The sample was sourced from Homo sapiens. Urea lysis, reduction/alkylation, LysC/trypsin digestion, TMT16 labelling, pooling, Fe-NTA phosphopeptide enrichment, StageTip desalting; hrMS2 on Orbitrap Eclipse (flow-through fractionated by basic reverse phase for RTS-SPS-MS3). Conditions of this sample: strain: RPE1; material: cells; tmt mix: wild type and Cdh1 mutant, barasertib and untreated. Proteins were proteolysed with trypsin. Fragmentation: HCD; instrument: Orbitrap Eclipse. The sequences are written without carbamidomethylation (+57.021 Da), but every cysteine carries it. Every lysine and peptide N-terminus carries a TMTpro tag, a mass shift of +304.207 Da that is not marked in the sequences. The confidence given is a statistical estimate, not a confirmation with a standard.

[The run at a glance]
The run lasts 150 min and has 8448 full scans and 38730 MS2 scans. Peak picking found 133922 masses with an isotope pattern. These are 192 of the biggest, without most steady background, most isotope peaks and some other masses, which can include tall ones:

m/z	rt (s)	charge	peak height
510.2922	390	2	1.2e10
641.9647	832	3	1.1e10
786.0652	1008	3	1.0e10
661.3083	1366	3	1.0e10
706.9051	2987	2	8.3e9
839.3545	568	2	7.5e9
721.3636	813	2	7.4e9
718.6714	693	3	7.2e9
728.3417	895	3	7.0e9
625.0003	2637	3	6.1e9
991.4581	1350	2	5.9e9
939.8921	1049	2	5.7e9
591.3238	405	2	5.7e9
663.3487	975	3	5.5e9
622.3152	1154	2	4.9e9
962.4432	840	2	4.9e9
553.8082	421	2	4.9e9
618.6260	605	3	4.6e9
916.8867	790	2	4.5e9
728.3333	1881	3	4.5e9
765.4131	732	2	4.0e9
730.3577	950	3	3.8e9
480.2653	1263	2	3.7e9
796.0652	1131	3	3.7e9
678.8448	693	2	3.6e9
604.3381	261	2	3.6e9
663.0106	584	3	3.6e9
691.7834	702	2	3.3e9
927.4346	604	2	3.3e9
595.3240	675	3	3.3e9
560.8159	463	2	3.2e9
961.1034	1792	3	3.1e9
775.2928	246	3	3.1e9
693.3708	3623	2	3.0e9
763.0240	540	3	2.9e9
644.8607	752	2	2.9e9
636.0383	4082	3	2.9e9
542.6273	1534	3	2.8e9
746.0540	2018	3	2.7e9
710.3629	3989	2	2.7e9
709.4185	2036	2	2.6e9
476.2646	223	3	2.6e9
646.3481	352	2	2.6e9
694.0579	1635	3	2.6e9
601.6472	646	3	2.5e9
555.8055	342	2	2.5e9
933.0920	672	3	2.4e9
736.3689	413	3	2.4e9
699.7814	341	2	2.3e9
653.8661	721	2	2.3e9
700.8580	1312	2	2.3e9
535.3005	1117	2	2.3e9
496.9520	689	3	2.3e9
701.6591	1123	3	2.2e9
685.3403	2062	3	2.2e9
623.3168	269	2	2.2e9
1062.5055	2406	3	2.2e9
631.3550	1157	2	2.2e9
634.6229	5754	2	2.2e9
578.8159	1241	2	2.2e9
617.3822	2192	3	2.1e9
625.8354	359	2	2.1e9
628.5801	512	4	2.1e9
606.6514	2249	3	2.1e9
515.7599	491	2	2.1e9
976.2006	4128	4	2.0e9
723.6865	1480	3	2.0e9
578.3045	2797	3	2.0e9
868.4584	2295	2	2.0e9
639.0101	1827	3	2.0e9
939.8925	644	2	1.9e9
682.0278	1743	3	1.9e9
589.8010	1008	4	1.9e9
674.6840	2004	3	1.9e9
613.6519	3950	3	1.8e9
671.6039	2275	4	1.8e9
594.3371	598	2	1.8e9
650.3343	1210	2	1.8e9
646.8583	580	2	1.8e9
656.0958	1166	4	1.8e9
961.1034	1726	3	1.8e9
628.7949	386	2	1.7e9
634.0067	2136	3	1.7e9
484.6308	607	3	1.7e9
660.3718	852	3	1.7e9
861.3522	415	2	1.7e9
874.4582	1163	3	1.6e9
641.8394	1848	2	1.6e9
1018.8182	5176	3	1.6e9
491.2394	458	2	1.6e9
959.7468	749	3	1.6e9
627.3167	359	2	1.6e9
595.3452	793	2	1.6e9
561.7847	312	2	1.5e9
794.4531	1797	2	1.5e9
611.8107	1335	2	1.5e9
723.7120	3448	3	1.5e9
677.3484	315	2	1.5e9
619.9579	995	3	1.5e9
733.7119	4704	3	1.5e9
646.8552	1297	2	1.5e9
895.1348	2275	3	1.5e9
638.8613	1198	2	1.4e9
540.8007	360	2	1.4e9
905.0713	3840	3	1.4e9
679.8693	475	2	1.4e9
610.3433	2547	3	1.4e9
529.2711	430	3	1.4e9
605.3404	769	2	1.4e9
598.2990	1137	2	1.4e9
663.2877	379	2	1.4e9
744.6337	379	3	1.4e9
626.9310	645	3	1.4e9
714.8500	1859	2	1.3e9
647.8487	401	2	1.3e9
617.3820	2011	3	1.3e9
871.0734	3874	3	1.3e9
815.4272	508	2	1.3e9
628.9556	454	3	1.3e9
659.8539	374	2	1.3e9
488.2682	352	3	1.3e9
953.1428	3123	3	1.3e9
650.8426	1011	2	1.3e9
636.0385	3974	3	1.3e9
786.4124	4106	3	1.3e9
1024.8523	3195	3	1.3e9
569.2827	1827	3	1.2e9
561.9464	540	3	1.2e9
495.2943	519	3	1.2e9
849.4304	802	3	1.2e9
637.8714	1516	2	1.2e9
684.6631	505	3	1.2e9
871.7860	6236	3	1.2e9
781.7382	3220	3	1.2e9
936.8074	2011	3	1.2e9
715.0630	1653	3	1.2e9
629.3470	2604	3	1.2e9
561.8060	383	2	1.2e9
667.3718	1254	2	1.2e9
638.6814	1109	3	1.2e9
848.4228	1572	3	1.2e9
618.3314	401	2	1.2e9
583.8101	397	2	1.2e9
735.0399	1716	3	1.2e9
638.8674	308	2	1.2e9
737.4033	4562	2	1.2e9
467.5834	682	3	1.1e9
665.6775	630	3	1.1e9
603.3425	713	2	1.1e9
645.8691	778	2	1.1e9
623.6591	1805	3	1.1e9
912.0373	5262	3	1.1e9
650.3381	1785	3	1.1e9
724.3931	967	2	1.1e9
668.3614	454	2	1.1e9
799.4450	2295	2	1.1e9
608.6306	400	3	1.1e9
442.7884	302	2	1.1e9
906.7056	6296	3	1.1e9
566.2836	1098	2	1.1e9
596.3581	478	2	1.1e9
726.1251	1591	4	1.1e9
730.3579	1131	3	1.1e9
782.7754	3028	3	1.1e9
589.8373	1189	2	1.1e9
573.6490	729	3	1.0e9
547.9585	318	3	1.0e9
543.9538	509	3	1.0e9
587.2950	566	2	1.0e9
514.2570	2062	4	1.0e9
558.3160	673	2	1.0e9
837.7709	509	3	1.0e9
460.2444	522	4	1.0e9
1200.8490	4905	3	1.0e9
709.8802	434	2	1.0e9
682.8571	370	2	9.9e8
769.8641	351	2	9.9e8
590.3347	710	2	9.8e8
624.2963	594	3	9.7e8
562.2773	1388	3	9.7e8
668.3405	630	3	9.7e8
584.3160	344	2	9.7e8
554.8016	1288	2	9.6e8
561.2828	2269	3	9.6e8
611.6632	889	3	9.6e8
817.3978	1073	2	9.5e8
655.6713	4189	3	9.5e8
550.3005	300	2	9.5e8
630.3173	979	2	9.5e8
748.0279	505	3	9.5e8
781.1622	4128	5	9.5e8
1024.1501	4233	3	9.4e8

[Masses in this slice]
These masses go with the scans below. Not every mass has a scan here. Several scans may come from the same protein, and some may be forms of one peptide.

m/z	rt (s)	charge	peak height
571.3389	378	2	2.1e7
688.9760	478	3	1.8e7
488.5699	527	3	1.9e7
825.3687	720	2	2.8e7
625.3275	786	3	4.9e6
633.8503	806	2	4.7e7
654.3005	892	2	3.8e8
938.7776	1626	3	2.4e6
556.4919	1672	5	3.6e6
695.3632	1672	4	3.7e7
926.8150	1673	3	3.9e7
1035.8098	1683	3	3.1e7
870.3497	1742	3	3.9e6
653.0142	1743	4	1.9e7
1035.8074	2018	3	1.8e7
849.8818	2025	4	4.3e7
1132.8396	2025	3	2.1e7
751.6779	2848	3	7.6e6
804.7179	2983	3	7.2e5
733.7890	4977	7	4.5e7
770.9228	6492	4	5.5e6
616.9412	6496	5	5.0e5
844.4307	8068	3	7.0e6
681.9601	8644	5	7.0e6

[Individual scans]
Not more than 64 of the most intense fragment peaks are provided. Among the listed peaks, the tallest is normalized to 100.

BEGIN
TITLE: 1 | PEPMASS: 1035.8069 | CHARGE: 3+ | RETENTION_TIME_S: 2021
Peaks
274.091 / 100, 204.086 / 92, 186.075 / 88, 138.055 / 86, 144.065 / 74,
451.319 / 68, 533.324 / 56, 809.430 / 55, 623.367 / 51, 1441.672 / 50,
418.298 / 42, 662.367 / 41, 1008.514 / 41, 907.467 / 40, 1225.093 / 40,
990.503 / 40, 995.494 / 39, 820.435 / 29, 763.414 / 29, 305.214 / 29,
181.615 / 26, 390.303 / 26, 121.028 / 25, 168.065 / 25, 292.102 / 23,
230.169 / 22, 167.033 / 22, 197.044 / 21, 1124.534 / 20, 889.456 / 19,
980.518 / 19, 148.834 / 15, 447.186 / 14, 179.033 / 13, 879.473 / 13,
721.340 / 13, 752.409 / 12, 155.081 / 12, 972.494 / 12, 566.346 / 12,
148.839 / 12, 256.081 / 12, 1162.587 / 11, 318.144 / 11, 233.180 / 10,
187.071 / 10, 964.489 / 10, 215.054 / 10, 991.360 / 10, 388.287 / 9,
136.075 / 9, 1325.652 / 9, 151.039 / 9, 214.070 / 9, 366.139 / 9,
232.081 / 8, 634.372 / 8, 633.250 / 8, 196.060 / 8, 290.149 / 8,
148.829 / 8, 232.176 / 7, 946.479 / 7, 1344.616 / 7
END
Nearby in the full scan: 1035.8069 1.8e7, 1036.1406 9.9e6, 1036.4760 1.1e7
What each peak is: 451.319 y1 +K; 566.346 y2 +D; 623.367 y3 +G; 752.409 y4 +E; 809.430 y5 +G; 995.494 y7 +GE; 1124.534 y8 +E; 1344.616 y10 +GY; 1441.672 y11 +P; 721.340 y11++; 418.298 b1 +I; 533.324 b2 +D; 662.367 b3 +E; 763.414 b4 +T; 820.435 b5 +G; 907.467 b6 +S; 1008.514 b7 +T; 1162.587 b9 +PG; 1325.652 b10 +Y; 889.456 b6-H2O; 990.503 b7-H2O; 390.303 a1; 634.372 a3; 879.473 a6; 980.518 a7; 138.055 HexNAc fragment; 144.065 HexNAc fragment; 168.065 HexNAc-2H2O; 186.075 HexNAc-H2O; 204.086 HexNAc; 274.091 NeuAc-H2O; 292.102 NeuAc; 366.139 HexHexNAc; 1225.093 Y0++; 155.081 int. PG; 187.071 int. EG; 318.144 int. PGY; 447.186 int. PGYE; 633.250 int. PGYEGE; 136.075 immonium Y; 305.214 cleaved tag
Suggested sequence: IDETGSTPGYEGEGEGDK, carrying O-linked sugar of composition HexNAc1Hex1NeuAc1 (+656.228 Da) at an undetermined site
Probability: 0.90
Other possibilities: none
From: Neuropilin-1 (NRP1, O14786)

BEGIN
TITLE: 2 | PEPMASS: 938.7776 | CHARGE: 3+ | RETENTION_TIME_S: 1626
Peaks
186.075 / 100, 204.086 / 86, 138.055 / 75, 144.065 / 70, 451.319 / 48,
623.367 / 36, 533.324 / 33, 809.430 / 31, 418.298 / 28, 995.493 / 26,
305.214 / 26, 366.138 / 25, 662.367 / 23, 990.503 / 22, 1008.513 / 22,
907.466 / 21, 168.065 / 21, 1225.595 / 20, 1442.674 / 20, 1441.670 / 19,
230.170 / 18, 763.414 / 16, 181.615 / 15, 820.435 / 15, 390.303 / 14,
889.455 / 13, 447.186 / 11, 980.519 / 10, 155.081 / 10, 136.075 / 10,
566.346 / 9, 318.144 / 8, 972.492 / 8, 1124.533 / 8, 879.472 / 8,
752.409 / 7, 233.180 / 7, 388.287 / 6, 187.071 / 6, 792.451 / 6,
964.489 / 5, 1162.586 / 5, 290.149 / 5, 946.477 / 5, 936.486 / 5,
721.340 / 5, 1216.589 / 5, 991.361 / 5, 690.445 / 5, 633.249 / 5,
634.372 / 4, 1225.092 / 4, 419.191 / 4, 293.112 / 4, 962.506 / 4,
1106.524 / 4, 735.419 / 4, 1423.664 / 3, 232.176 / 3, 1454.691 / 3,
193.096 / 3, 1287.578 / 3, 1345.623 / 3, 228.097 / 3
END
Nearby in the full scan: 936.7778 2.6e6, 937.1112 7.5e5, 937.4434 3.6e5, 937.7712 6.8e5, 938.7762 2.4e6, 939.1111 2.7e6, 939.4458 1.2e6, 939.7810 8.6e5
What each peak is: 451.319 y1 +K; 566.346 y2 +D; 623.367 y3 +G; 752.409 y4 +E; 809.430 y5 +G; 995.493 y7 +GE; 1124.533 y8 +E; 1441.670 y11 +PGY; 721.340 y11++; 418.298 b1 +I; 533.324 b2 +D; 662.367 b3 +E; 763.414 b4 +T; 820.435 b5 +G; 907.466 b6 +S; 1008.513 b7 +T; 1162.586 b9 +PG; 1454.691 b11 +YE; 1106.524 y8-H2O; 1423.664 y11-H2O; 889.455 b6-H2O; 990.503 b7-H2O; 390.303 a1; 634.372 a3; 735.419 a4; 879.472 a6; 980.519 a7; 138.055 HexNAc fragment; 144.065 HexNAc fragment; 168.065 HexNAc-2H2O; 186.075 HexNAc-H2O; 204.086 HexNAc; 366.138 HexHexNAc; 1225.092 Y0++; 155.081 int. PG; 187.071 int. EG; 293.112 int. YE; 318.144 int. PGY; 419.191 int. TPGY; 447.186 int. PGYE; 633.249 int. PGYEGE; 136.075 immonium Y; 305.214 cleaved tag; 1442.674 y11 iso1
Suggested sequence: IDETGSTPGYEGEGEGDK with O-linked sugar of composition HexNAc1Hex1 (+365.132 Da); the site is not settled
Probability: 0.90
Other possibilities: none
From: Neuropilin-1 (NRP1, O14786)

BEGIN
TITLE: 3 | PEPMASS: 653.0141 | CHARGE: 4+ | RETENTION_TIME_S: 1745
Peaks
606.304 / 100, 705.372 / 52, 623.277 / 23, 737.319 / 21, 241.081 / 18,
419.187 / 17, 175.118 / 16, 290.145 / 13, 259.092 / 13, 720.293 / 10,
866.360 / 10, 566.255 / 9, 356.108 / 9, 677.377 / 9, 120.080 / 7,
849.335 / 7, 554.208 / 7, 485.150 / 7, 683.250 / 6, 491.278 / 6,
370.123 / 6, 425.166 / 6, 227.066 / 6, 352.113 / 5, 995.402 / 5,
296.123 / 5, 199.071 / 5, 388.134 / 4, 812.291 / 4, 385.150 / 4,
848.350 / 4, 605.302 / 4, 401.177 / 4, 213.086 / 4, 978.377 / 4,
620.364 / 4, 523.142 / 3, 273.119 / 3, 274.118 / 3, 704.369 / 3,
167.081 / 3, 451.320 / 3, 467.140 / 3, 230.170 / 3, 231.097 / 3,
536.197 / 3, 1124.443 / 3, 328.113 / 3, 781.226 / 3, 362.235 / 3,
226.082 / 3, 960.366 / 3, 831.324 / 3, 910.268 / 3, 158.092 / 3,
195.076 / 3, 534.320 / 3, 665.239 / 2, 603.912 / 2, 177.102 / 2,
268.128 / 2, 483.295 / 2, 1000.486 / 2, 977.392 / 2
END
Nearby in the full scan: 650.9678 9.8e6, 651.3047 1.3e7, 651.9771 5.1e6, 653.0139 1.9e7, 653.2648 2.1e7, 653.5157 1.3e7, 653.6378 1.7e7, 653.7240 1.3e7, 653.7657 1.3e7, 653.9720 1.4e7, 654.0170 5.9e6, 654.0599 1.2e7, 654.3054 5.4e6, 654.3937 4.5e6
What each peak is: 175.118 y1 +R; 290.145 y2 +D; 419.187 y3 +E; 566.255 y4 +F; 623.277 y5 +G; 737.319 y6 +N; 866.360 y7 +E; 995.402 y8 +E; 1124.443 y9 +E; 362.235 b1 +G; 491.278 b2 +E; 606.304 b3 +D; 705.372 b4 +V; 158.092 y1-NH3; 273.119 y2-NH3; 401.177 y3-H2O; 720.293 y6-NH3; 848.350 y7-H2O; 849.335 y7-NH3; 977.392 y8-H2O; 978.377 y8-NH3; 554.208 y9-NH3++; 683.250 y11-NH3++; 812.291 y13-NH3++; 1000.486 b7-H3PO4; 677.377 a4; 231.097 int. EE-CO; 241.081 int. EE-H2O; 259.092 int. EE; 370.123 int. EEE-H2O; 388.134 int. EEE; 523.142 int. PS[Phospho]EE; 781.226 int. PS[Phospho]EEEE; 120.080 immonium F
Suggested sequence: GEDVPS[Phospho]EEEEEEENGFEDR
Probability: 0.99
Other possibilities: none
From: RNA-binding protein NOB1 (NOB1, Q9ULX3)

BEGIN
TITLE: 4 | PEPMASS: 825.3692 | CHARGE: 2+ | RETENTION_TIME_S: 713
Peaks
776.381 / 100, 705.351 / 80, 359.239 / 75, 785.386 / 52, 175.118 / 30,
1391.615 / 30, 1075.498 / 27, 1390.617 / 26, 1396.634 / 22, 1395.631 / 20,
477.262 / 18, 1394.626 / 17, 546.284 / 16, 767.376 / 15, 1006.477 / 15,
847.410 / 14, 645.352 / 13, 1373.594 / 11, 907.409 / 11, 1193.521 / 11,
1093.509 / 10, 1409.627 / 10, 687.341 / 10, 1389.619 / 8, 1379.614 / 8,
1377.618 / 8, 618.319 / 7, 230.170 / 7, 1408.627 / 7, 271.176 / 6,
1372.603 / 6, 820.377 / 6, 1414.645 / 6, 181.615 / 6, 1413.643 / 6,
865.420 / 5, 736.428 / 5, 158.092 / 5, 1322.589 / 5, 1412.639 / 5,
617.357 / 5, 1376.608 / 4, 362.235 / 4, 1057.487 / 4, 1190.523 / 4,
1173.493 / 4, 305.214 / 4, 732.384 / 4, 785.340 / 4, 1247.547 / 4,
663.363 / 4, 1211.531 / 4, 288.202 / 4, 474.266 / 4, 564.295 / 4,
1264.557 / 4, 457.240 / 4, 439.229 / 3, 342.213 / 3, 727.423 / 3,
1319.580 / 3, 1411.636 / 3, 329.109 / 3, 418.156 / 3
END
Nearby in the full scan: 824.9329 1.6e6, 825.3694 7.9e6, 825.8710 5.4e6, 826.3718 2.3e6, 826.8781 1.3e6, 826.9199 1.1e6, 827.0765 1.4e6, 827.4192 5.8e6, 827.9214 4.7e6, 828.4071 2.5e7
What each peak is: 175.118 y1 +R; 288.202 y2 +L; 359.239 y3 +A; 474.266 y4 +D; 618.319 y6 +GS; 705.351 y7 +S; 820.377 y8 +D; 907.409 y9 +S; 1006.477 y10 +V; 362.235 b1 +G; 477.262 b2 +D; 158.092 y1-NH3; 271.176 y2-NH3; 342.213 y3-NH3; 457.240 y4-NH3; 687.341 y7-H2O; 1075.498 y11-H3PO4; 1190.523 y12-H3PO4; 546.284 b3-H3PO4; 645.352 b4-H3PO4; 732.384 b5-H3PO4; 847.410 b6-H3PO4; 1193.521 b10-H3PO4; 1264.557 b11-H3PO4; 776.381 prec-H3PO4++; 305.214 cleaved tag
Suggested sequence: GDS[Phospho]VSDSGSDALR
Probability: 0.95
Other possibilities: none
From: Programmed cell death protein 4 (PDCD4, Q53EL6)

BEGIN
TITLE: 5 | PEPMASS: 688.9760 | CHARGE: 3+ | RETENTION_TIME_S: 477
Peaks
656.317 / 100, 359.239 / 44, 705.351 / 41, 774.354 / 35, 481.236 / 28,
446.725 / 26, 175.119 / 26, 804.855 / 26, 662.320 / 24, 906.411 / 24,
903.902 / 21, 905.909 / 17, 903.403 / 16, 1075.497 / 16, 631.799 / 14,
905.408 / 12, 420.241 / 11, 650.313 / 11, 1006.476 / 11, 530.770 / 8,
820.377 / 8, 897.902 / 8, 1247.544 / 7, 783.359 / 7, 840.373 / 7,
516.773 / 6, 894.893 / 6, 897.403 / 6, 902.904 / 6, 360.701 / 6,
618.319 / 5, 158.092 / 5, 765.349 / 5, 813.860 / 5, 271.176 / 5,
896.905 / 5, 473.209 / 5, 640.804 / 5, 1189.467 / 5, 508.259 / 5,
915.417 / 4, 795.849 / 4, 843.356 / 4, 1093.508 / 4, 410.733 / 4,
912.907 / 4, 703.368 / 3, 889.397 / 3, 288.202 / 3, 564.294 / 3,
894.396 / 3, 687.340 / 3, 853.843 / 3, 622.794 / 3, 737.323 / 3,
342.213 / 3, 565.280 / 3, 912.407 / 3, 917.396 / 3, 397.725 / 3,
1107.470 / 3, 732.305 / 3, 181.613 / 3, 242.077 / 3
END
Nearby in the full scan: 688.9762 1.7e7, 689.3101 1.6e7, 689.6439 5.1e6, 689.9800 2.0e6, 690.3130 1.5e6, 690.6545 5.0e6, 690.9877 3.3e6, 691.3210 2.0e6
Compared with scan 4, this peptide measures about 415.18 Da heavier. The peaks in common include scan 4's y1, y2, y3, y6, y7, y8 and y10.
What each peak is: 175.119 y1 +R; 288.202 y2 +L; 359.239 y3 +A; 618.319 y6 +GSD; 705.351 y7 +S; 820.377 y8 +D; 1006.476 y10 +VS; 420.241 b1 +D; 564.294 b3 +SG; 360.701 b4++ +R; 446.725 b6++ +GD; 853.843 b14++; 158.092 y1-NH3; 271.176 y2-NH3; 342.213 y3-NH3; 687.340 y7-H2O; 889.397 y9-H2O; 1075.497 y11-H3PO4; 1247.544 y13-H3PO4; 774.354 y16-H3PO4++; 703.368 b4-NH3; 481.236 b7-H3PO4++; 530.770 b8-H3PO4++; 631.799 b10-H3PO4++; 804.855 b14-H3PO4++; 840.373 b15-H3PO4++; 656.317 prec-H3PO4+++
Suggested sequence: DSGRGDS[Phospho]VSDSGSDALR
Probability: 0.99
Other possibilities: none
From: Programmed cell death protein 4 (PDCD4, Q53EL6)

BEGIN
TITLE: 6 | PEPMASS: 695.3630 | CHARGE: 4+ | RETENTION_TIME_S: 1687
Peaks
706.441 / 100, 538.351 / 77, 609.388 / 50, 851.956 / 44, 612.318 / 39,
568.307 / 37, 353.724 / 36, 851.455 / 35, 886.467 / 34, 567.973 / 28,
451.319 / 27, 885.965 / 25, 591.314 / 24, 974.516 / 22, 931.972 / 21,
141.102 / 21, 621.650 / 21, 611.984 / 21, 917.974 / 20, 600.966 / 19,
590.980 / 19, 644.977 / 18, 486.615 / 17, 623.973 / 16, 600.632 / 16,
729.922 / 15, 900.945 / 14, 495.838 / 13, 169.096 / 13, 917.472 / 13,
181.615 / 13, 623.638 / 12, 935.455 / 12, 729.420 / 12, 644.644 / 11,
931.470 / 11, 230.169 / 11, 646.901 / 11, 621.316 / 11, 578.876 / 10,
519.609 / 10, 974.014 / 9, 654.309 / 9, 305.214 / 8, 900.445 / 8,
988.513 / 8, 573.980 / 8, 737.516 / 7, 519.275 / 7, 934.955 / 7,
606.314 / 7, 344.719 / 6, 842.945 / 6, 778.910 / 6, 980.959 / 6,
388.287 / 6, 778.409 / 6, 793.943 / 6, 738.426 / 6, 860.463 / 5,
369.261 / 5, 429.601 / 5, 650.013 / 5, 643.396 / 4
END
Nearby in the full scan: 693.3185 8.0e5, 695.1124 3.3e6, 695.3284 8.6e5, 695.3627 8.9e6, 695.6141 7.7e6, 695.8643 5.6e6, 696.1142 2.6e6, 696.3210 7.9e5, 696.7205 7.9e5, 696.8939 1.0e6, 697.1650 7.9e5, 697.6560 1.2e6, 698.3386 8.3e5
What each peak is: 451.319 y1 +K; 538.351 y2 +S; 609.388 y3 +A; 706.441 y4 +P; 353.724 y4++; 612.318 y8++; 737.516 b1 +K; 369.261 b1++; 495.838 b3++ +PR; 778.409 b8++; 519.275 b8+++; 900.445 b10++ +ED; 600.632 b10+++; 344.719 y4-H2O++; 578.876 b5-H3PO4++; 643.396 b6-H3PO4++; 729.420 b8-H3PO4++; 793.943 b9-H3PO4++; 851.455 b10-H3PO4++; 931.470 b11-H3PO4++; 141.102 int. PA-CO; 169.096 int. PA; 305.214 cleaved tag; 519.609 b8+++ iso1; 600.966 b10+++ iso1; 729.922 b8-H3PO4++ iso1; 778.910 b8++ iso1; 851.956 b10-H3PO4++ iso1; 900.945 b10++ iso1; 931.972 b11-H3PO4++ iso1
Suggested sequence: KPRPS[Phospho]EGDEDCLPASK
Probability: 0.99
Other possibilities: none
From: Ribonuclease P protein subunit p30 (RPP30, P78346)

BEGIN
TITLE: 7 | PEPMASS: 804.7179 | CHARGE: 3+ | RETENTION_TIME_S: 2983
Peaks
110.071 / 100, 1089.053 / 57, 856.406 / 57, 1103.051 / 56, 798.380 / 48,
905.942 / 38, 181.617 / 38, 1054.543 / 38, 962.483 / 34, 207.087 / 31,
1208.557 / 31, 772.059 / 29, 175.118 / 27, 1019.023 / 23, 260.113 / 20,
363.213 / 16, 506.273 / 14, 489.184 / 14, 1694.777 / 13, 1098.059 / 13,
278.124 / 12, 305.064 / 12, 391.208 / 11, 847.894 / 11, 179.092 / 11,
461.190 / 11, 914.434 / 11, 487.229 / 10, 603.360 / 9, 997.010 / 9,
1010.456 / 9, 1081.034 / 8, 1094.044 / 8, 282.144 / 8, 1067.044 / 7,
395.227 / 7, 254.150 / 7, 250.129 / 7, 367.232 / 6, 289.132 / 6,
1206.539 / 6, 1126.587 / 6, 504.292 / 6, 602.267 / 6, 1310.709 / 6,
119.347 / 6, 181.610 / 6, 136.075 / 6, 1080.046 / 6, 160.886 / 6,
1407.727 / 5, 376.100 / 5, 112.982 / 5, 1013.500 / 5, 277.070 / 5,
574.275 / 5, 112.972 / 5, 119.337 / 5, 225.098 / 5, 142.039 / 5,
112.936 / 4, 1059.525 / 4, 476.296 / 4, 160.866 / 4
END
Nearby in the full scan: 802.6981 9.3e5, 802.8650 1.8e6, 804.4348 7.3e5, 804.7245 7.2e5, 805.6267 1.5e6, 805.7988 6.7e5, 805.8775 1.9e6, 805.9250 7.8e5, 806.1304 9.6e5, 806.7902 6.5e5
What each peak is: no assignments
Suggested sequence: no reliable match

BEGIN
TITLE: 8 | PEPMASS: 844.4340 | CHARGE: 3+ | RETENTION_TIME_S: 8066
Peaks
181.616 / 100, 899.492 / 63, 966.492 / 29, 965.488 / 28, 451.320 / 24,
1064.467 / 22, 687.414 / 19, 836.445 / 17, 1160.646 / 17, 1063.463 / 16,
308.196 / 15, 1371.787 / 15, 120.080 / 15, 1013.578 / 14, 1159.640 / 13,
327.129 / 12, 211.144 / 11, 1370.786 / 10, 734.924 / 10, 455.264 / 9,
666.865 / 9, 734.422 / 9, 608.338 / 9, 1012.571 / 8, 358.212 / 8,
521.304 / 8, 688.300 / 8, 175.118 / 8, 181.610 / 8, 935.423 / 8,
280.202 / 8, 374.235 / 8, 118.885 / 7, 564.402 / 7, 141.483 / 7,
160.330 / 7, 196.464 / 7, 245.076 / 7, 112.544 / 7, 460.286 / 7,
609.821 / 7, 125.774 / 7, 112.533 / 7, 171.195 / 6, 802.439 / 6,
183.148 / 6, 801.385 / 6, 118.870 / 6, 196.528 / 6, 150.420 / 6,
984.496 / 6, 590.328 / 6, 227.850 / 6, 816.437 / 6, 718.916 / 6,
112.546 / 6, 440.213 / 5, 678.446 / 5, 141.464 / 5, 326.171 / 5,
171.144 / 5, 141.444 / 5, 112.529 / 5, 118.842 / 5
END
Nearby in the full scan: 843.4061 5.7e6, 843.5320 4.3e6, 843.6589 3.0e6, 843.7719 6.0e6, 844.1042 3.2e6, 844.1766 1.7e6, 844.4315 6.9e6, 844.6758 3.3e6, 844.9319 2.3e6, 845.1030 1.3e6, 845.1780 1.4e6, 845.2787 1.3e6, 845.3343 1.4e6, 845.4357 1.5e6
What each peak is: no assignments
Suggested sequence: none found

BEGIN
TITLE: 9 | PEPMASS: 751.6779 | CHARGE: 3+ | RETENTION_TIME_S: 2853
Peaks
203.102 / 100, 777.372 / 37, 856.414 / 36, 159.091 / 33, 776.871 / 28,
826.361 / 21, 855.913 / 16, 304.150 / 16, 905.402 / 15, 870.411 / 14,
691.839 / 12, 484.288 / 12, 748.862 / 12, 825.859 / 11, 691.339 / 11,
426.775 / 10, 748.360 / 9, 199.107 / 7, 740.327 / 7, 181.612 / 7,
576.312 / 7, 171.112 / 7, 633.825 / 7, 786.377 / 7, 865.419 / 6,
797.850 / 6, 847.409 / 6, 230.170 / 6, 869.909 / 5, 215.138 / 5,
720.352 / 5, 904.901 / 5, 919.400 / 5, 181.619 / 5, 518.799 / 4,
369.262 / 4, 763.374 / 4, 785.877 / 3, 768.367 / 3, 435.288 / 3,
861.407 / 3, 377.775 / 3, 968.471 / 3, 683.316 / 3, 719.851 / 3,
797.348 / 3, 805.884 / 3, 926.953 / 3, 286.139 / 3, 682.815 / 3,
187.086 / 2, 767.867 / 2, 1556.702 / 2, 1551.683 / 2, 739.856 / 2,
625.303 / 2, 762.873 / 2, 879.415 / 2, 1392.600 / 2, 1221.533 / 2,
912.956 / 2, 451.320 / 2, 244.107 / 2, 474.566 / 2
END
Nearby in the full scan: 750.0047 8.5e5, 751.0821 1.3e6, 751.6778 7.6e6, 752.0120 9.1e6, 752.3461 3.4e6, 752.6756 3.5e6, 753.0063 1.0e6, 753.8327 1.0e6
What each peak is: 203.102 y2 +PS; 304.150 y3 +T; 369.262 b1++ +K; 426.775 b2++ +D; 484.288 b3++ +D; 625.303 b5++ +S[Phospho]D; 682.815 b6++ +D; 740.327 b7++ +D; 797.348 b9++ +GG; 825.859 b10++ +G; 286.139 y3-H2O; 518.799 b4-H3PO4++; 576.312 b5-H3PO4++; 633.825 b6-H3PO4++; 691.339 b7-H3PO4++; 719.851 b8-H3PO4++; 748.360 b9-H3PO4++; 776.871 b10-H3PO4++; 869.909 b11-H3PO4++; 171.112 int. TP-CO; 199.107 int. TP; 215.138 int. IT; 244.107 int. GW; 159.091 immonium W; 683.316 b6++ iso1; 691.839 b7-H3PO4++ iso1; 720.352 b8-H3PO4++ iso1; 748.862 b9-H3PO4++ iso1; 777.372 b10-H3PO4++ iso1; 826.361 b10++ iso1
Suggested sequence: KDDS[Phospho]DDDGGGWITPS
Probability: 0.99
Other possibilities: none
From: RNA-binding protein NOB1 (NOB1, Q9ULX3)

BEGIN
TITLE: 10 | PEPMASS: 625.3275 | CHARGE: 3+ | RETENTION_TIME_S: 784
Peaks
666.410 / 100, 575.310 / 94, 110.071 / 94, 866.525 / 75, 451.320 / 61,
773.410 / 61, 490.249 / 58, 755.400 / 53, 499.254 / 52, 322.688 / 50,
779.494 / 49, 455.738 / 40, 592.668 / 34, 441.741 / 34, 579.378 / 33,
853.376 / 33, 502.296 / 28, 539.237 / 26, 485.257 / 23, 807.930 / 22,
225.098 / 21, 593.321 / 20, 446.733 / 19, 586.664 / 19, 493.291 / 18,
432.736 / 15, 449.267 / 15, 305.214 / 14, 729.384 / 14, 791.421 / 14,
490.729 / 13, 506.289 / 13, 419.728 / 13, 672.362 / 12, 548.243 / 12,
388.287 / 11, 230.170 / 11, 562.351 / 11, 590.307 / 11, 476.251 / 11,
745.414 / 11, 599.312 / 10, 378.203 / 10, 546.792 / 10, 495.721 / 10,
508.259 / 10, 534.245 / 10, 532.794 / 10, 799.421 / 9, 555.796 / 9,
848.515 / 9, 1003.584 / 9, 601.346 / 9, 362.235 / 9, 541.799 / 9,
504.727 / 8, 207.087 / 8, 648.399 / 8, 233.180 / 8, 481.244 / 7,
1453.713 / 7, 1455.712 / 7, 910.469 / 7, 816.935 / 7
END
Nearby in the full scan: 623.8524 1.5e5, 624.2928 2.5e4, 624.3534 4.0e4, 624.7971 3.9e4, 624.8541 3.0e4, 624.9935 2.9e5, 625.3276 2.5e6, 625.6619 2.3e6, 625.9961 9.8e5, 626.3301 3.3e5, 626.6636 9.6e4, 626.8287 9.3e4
What each peak is: 451.320 y1 +K; 579.378 y2 +Q; 666.410 y3 +S; 779.494 y4 +L; 866.525 y5 +S; 1003.584 y6 +H; 502.296 y6++; 601.346 y8++ +PT; 362.235 b1 +G; 449.267 b2 +S; 506.289 b3 +G; 504.727 b7++; 548.243 b8++ +S; 562.351 y2-NH3; 648.399 y3-H2O; 848.515 y5-H2O; 493.291 y6-H2O++; 575.310 b4-H3PO4; 672.362 b5-H3PO4; 773.410 b6-H3PO4; 853.376 b6-H2O; 910.469 b7-H3PO4; 455.738 b7-H3PO4++; 495.721 b7-H2O++; 499.254 b8-H3PO4++; 539.237 b8-H2O++; 555.796 b9-H3PO4++; 599.312 b10-H3PO4++; 592.668 prec-H3PO4+++; 207.087 int. HS-H2O; 225.098 int. HS; 110.071 immonium H; 305.214 cleaved tag
Suggested sequence: GSGS[Phospho]PTHSLSQK
Probability: 0.98
Other possibilities: none
From: Protein PIMREG (PIMREG, Q9BSJ6)

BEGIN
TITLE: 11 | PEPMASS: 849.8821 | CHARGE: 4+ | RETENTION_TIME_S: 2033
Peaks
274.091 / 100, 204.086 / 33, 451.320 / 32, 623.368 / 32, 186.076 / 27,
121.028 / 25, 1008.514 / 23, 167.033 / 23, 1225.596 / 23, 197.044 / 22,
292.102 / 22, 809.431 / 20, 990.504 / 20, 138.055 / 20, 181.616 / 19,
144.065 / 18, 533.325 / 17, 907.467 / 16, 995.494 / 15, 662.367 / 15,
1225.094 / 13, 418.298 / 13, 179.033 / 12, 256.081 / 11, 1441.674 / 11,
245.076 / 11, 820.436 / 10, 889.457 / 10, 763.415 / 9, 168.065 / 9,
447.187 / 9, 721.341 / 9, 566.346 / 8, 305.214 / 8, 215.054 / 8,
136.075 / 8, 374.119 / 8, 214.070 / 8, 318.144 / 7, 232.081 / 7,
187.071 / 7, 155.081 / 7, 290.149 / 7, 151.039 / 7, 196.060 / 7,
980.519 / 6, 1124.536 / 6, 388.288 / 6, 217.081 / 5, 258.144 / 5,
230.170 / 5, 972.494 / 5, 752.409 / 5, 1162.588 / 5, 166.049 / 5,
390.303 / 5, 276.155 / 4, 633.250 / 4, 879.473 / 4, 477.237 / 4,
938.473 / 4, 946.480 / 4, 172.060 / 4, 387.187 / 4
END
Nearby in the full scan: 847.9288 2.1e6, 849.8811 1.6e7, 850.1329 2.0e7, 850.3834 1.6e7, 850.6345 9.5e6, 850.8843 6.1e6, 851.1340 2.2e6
What each peak is: 451.320 y1 +K; 566.346 y2 +D; 623.368 y3 +G; 752.409 y4 +E; 809.431 y5 +G; 938.473 y6 +E; 995.494 y7 +G; 1124.536 y8 +E; 1441.674 y11 +PGY; 721.341 y11++; 418.298 b1 +I; 533.325 b2 +D; 662.367 b3 +E; 763.415 b4 +T; 820.436 b5 +G; 907.467 b6 +S; 1008.514 b7 +T; 1162.588 b9 +PG; 889.457 b6-H2O; 990.504 b7-H2O; 390.303 a1; 879.473 a6; 980.519 a7; 138.055 HexNAc fragment; 144.065 HexNAc fragment; 168.065 HexNAc-2H2O; 186.076 HexNAc-H2O; 204.086 HexNAc; 274.091 NeuAc-H2O; 292.102 NeuAc; 1225.094 Y0++; 155.081 int. PG; 187.071 int. EG; 217.081 int. DE-CO; 245.076 int. DE; 318.144 int. PGY; 447.187 int. PGYE; 633.250 int. PGYEGE; 136.075 immonium Y; 305.214 cleaved tag; 1225.596 Y0++ iso1
Suggested sequence: IDETGSTPGYEGEGEGDK plus O-linked sugar of composition HexNAc1Hex1NeuAc2 (+947.323 Da), site not determined
Probability: 0.90
Other possibilities: none
From: Neuropilin-1 (NRP1, O14786)

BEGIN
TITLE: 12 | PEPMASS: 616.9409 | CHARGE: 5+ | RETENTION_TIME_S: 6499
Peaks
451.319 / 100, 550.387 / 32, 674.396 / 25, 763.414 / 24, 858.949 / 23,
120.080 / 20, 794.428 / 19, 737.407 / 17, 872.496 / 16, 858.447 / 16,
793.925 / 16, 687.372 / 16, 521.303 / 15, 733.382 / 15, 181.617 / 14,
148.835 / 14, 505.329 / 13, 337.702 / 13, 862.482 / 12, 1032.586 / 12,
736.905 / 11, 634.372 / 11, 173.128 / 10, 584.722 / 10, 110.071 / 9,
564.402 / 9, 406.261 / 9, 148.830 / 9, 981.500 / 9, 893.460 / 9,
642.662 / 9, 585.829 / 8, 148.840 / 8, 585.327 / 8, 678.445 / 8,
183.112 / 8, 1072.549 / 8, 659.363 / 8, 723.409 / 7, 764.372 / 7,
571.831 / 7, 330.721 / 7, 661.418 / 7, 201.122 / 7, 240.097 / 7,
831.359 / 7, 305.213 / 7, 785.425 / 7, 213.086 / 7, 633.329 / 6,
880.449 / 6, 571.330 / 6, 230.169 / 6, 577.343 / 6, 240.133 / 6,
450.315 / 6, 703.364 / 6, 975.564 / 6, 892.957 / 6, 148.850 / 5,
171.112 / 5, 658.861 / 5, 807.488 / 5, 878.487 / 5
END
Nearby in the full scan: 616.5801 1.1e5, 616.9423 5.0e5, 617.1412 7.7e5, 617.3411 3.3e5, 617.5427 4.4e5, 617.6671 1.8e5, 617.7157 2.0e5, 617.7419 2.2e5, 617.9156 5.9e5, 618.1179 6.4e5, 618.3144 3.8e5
What each peak is: 451.319 y1 +K; 550.387 y2 +V; 678.445 y3 +Q; 807.488 y4 +E; 406.261 b1 +T; 505.329 b2 +V; 634.372 b3 +E; 763.414 b4 +E; 862.482 b5 +V; 975.564 b6 +L; 1032.586 b7 +G; 585.327 b8++ +H; 658.861 b9++ +F; 687.372 b10++ +G; 736.905 b11++ +V; 793.925 b12++ +N; 858.447 b13++ +E; 661.418 y3-NH3; 674.396 y10-H2O++; 892.957 b14-H2O++; 1072.549 b18-NH3++; 171.112 int. LG; 173.128 int. LS-CO; 183.112 int. LS-H2O; 201.122 int. LS; 110.071 immonium H; 120.080 immonium F; 305.213 cleaved tag; 585.829 b8++ iso1; 659.363 b9++ iso1; 737.407 b11++ iso1; 794.428 b12++ iso1; 858.949 b13++ iso1; 893.460 b14-H2O++ iso1
Suggested sequence: TVEEVLGHFGVNESTGLSLEQVK
Probability: 0.99
Other possibilities: none
From: Sarcoplasmic/endoplasmic reticulum calcium ATPase 2 (ATP2A2, P16615)

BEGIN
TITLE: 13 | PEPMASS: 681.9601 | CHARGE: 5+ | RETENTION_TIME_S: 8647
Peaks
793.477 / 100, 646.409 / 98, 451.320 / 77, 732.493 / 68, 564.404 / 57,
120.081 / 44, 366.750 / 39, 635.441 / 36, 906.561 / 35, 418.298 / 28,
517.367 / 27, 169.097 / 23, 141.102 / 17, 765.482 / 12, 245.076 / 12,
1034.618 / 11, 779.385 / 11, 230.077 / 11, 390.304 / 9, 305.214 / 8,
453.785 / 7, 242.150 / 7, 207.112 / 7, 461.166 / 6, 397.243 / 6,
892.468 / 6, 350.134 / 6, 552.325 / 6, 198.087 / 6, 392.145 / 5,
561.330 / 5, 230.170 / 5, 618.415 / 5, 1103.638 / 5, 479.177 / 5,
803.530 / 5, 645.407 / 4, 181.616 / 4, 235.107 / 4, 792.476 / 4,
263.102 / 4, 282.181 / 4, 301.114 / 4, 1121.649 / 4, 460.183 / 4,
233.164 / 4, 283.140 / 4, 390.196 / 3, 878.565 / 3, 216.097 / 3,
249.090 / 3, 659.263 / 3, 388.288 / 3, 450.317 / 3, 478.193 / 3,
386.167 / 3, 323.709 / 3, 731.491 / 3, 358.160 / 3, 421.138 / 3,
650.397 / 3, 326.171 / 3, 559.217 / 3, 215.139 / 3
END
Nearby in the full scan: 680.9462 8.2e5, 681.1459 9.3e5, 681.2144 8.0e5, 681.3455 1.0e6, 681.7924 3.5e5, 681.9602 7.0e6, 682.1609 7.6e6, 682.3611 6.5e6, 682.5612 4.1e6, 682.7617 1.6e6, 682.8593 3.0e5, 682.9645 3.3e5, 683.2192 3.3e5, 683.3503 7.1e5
What each peak is: 451.320 y1 +K; 564.404 y2 +L; 635.441 y3 +A; 732.493 y4 +P; 366.750 y4++; 803.530 y5 +A; 418.298 b1 +I; 517.367 b2 +V; 646.409 b3 +E; 793.477 b4 +F; 906.561 b5 +L; 1034.618 b6 +Q; 1121.649 b7 +S; 1103.638 b7-H2O; 390.304 a1; 618.415 a3; 765.482 a4; 878.565 a5; 141.102 int. AP-CO; 169.097 int. AP; 198.087 int. QS-H2O; 207.112 int. SF-CO; 215.139 int. IT; 216.097 int. QS; 230.077 int. ND; 235.107 int. SF; 242.150 int. LQ; 245.076 int. DE; 249.090 int. M[Oxidation]T; 263.102 int. FD; 282.181 int. PAL; 301.114 int. NDA; 350.134 int. SFD; 358.160 int. DEI; 386.167 int. DGVN; 392.145 int. FDE; 421.138 int. M[Oxidation]TGD; 478.193 int. QSFD; 479.177 int. SFDE; 120.081 immonium F; 305.214 cleaved tag
Suggested sequence: IVEFLQSFDEITAM[Oxidation]TGDGVNDAPALK
Probability: 0.90
Other possibilities: none
From: Sarcoplasmic/endoplasmic reticulum calcium ATPase 2 (ATP2A2, P16615)

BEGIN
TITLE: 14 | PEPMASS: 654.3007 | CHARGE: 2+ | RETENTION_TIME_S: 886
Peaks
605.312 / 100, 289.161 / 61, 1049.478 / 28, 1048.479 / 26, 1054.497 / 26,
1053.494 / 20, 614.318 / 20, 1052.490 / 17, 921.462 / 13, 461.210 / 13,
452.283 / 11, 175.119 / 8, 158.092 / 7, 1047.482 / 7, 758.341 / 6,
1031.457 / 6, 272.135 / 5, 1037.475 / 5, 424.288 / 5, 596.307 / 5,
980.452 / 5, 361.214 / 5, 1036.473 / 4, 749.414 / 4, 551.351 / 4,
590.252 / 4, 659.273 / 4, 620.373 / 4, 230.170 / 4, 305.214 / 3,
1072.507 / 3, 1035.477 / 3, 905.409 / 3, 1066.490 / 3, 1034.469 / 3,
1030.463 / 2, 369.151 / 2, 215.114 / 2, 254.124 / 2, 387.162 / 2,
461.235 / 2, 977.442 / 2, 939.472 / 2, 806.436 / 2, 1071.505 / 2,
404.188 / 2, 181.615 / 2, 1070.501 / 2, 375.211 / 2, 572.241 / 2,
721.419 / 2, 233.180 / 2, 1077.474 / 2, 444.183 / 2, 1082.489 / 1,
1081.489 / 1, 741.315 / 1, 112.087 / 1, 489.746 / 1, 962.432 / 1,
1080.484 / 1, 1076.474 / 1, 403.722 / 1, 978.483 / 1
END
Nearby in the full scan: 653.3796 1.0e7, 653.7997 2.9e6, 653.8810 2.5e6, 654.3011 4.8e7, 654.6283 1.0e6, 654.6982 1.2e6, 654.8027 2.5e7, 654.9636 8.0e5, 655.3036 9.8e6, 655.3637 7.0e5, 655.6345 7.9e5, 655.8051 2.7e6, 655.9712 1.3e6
What each peak is: 175.119 y1 +R; 289.161 y3 +GG; 404.188 y4 +D; 461.210 y5 +G; 590.252 y6 +E; 452.283 b1 +F; 551.351 b2 +V; 158.092 y1-NH3; 215.114 y2-NH3; 272.135 y3-NH3; 387.162 y4-NH3; 444.183 y5-NH3; 572.241 y6-H2O; 659.273 y7-H3PO4; 758.341 y8-H3PO4; 620.373 b3-H3PO4; 749.414 b4-H3PO4; 806.436 b5-H3PO4; 921.462 b6-H3PO4; 978.483 b7-H3PO4; 424.288 a1; 605.312 prec-H3PO4++; 112.087 immonium R-NH3; 305.214 cleaved tag
Suggested sequence: FVS[Phospho]EGDGGR
Probability: 0.99
Other possibilities: none
From: Programmed cell death protein 4 (PDCD4, Q53EL6)

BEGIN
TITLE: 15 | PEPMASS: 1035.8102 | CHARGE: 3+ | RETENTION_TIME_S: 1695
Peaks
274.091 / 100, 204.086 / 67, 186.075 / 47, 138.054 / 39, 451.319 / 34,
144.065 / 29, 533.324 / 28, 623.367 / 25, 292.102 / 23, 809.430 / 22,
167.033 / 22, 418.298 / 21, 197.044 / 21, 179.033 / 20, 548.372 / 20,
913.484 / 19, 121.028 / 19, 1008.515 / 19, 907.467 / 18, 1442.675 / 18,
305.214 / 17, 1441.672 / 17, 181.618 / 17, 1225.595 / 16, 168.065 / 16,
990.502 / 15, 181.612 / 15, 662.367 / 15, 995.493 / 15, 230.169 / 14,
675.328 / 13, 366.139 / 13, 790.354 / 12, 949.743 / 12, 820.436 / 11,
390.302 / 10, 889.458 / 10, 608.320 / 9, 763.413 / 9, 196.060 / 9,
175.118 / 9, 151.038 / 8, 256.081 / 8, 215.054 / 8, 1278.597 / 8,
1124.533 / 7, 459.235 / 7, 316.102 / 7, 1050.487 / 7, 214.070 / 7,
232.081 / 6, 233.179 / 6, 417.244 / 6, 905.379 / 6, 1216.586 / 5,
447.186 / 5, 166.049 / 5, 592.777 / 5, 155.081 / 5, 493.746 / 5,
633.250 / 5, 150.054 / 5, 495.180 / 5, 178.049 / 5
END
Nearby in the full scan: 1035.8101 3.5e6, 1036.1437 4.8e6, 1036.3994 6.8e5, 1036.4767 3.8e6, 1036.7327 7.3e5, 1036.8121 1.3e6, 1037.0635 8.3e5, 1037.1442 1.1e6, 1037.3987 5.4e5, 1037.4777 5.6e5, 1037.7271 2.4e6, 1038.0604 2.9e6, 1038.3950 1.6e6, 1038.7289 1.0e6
What each peak is: no assignments
Suggested sequence: unassigned

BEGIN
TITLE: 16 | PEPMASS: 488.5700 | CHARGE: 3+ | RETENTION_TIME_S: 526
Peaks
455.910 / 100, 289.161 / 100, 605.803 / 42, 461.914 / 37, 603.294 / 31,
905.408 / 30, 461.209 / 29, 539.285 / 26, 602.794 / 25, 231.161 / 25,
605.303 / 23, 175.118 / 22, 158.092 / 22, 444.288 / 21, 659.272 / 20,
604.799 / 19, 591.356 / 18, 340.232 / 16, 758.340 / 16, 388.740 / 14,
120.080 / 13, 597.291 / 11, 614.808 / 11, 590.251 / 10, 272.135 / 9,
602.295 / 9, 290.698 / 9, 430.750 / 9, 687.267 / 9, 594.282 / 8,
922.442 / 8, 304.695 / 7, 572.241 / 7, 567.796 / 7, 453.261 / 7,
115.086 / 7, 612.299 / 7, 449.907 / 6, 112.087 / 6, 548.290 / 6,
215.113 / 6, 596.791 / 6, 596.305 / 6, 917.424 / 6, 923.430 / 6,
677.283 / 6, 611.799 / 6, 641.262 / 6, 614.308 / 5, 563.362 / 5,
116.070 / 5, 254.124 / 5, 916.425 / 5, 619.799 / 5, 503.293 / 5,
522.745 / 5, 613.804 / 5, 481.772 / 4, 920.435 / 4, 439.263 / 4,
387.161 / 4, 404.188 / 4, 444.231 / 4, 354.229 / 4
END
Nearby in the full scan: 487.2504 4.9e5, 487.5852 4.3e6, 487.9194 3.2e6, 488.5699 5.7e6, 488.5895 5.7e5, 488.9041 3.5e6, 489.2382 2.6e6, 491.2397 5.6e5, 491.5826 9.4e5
Compared with scan 14, this peptide measures about 156.10 Da heavier. The peaks in common include that scan's y1, y3, y4, y5 and y6.
What each peak is: 175.118 y1 +R; 289.161 y3 +GG; 404.188 y4 +D; 461.209 y5 +G; 590.251 y6 +E; 231.161 b1++ +R; 304.695 b2++ +F; 354.229 b3++ +V; 158.092 y1-NH3; 215.113 y2-NH3; 272.135 y3-NH3; 387.161 y4-NH3; 572.241 y6-H2O; 659.272 y7-H3PO4; 758.340 y8-H3PO4; 905.408 y9-H3PO4; 591.356 b2-NH3; 388.740 b4-H3PO4++; 453.261 b5-H3PO4++; 481.772 b6-H3PO4++; 539.285 b7-H3PO4++; 567.796 b8-H3PO4++; 596.305 b9-H3PO4++; 455.910 prec-H3PO4+++; 112.087 immonium R-NH3; 120.080 immonium F
Suggested sequence: RFVS[Phospho]EGDGGR
Probability: 0.99
Other possibilities: none
From: Programmed cell death protein 4 (PDCD4, Q53EL6)

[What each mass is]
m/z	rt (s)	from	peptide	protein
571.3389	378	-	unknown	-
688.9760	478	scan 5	DSGRGDS[Phospho]VSDSGSDALR	PDCD4
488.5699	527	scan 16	RFVS[Phospho]EGDGGR	PDCD4
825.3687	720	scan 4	GDS[Phospho]VSDSGSDALR	PDCD4
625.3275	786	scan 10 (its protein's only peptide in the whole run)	GSGS[Phospho]PTHSLSQK	PIMREG (rests on one peptide)
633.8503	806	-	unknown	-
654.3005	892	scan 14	FVS[Phospho]EGDGGR	PDCD4
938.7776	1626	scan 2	IDETGSTPGYEGEGEGDK, carrying O-linked sugar of composition HexNAc1Hex1 (+365.132 Da) at an undetermined site	NRP1
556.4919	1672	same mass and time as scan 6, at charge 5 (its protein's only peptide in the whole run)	KPRPS[Phospho]EGDEDCLPASK	RPP30 (rests on one peptide)
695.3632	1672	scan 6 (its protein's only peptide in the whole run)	KPRPS[Phospho]EGDEDCLPASK	RPP30 (rests on one peptide)
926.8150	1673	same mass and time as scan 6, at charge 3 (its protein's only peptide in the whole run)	KPRPS[Phospho]EGDEDCLPASK	RPP30 (rests on one peptide)
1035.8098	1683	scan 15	unknown	-
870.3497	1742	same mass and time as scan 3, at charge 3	GEDVPS[Phospho]EEEEEEENGFEDR	NOB1
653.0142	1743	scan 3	GEDVPS[Phospho]EEEEEEENGFEDR	NOB1
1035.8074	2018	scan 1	IDETGSTPGYEGEGEGDK and O-linked sugar of composition HexNAc1Hex1NeuAc1 (+656.228 Da), position not fixed by the fragments	NRP1
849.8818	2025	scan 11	IDETGSTPGYEGEGEGDK + O-linked sugar of composition HexNAc1Hex1NeuAc2 (+947.323 Da) (site open)	NRP1
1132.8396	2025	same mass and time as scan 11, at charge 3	IDETGSTPGYEGEGEGDK + O-linked sugar of composition HexNAc1Hex1NeuAc2 (+947.323 Da) (site open)	NRP1
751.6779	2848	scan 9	KDDS[Phospho]DDDGGGWITPS	NOB1
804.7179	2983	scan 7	unknown	-
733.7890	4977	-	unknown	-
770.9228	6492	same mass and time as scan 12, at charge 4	TVEEVLGHFGVNESTGLSLEQVK	ATP2A2
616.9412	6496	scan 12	TVEEVLGHFGVNESTGLSLEQVK	ATP2A2
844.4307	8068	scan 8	unknown	-
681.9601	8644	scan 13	IVEFLQSFDEITAM[Oxidation]TGDGVNDAPALK	ATP2A2

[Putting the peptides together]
- Scans 3 and 9: 2 peptides of RNA-binding protein NOB1 (NOB1, Q9ULX3). These scans cover residues 179-212 of its 412 residues.
- Scans 4, 5, 14 and 16: 4 peptides of Programmed cell death protein 4 (PDCD4, Q53EL6). These scans cover residues 70-86 and 454-463 of its 469 residues.
- Scans 12 and 13: 2 peptides of Sarcoplasmic/endoplasmic reticulum calcium ATPase 2 (ATP2A2, P16615). These scans cover residues 8-30 and 686-711 of its 1042 residues.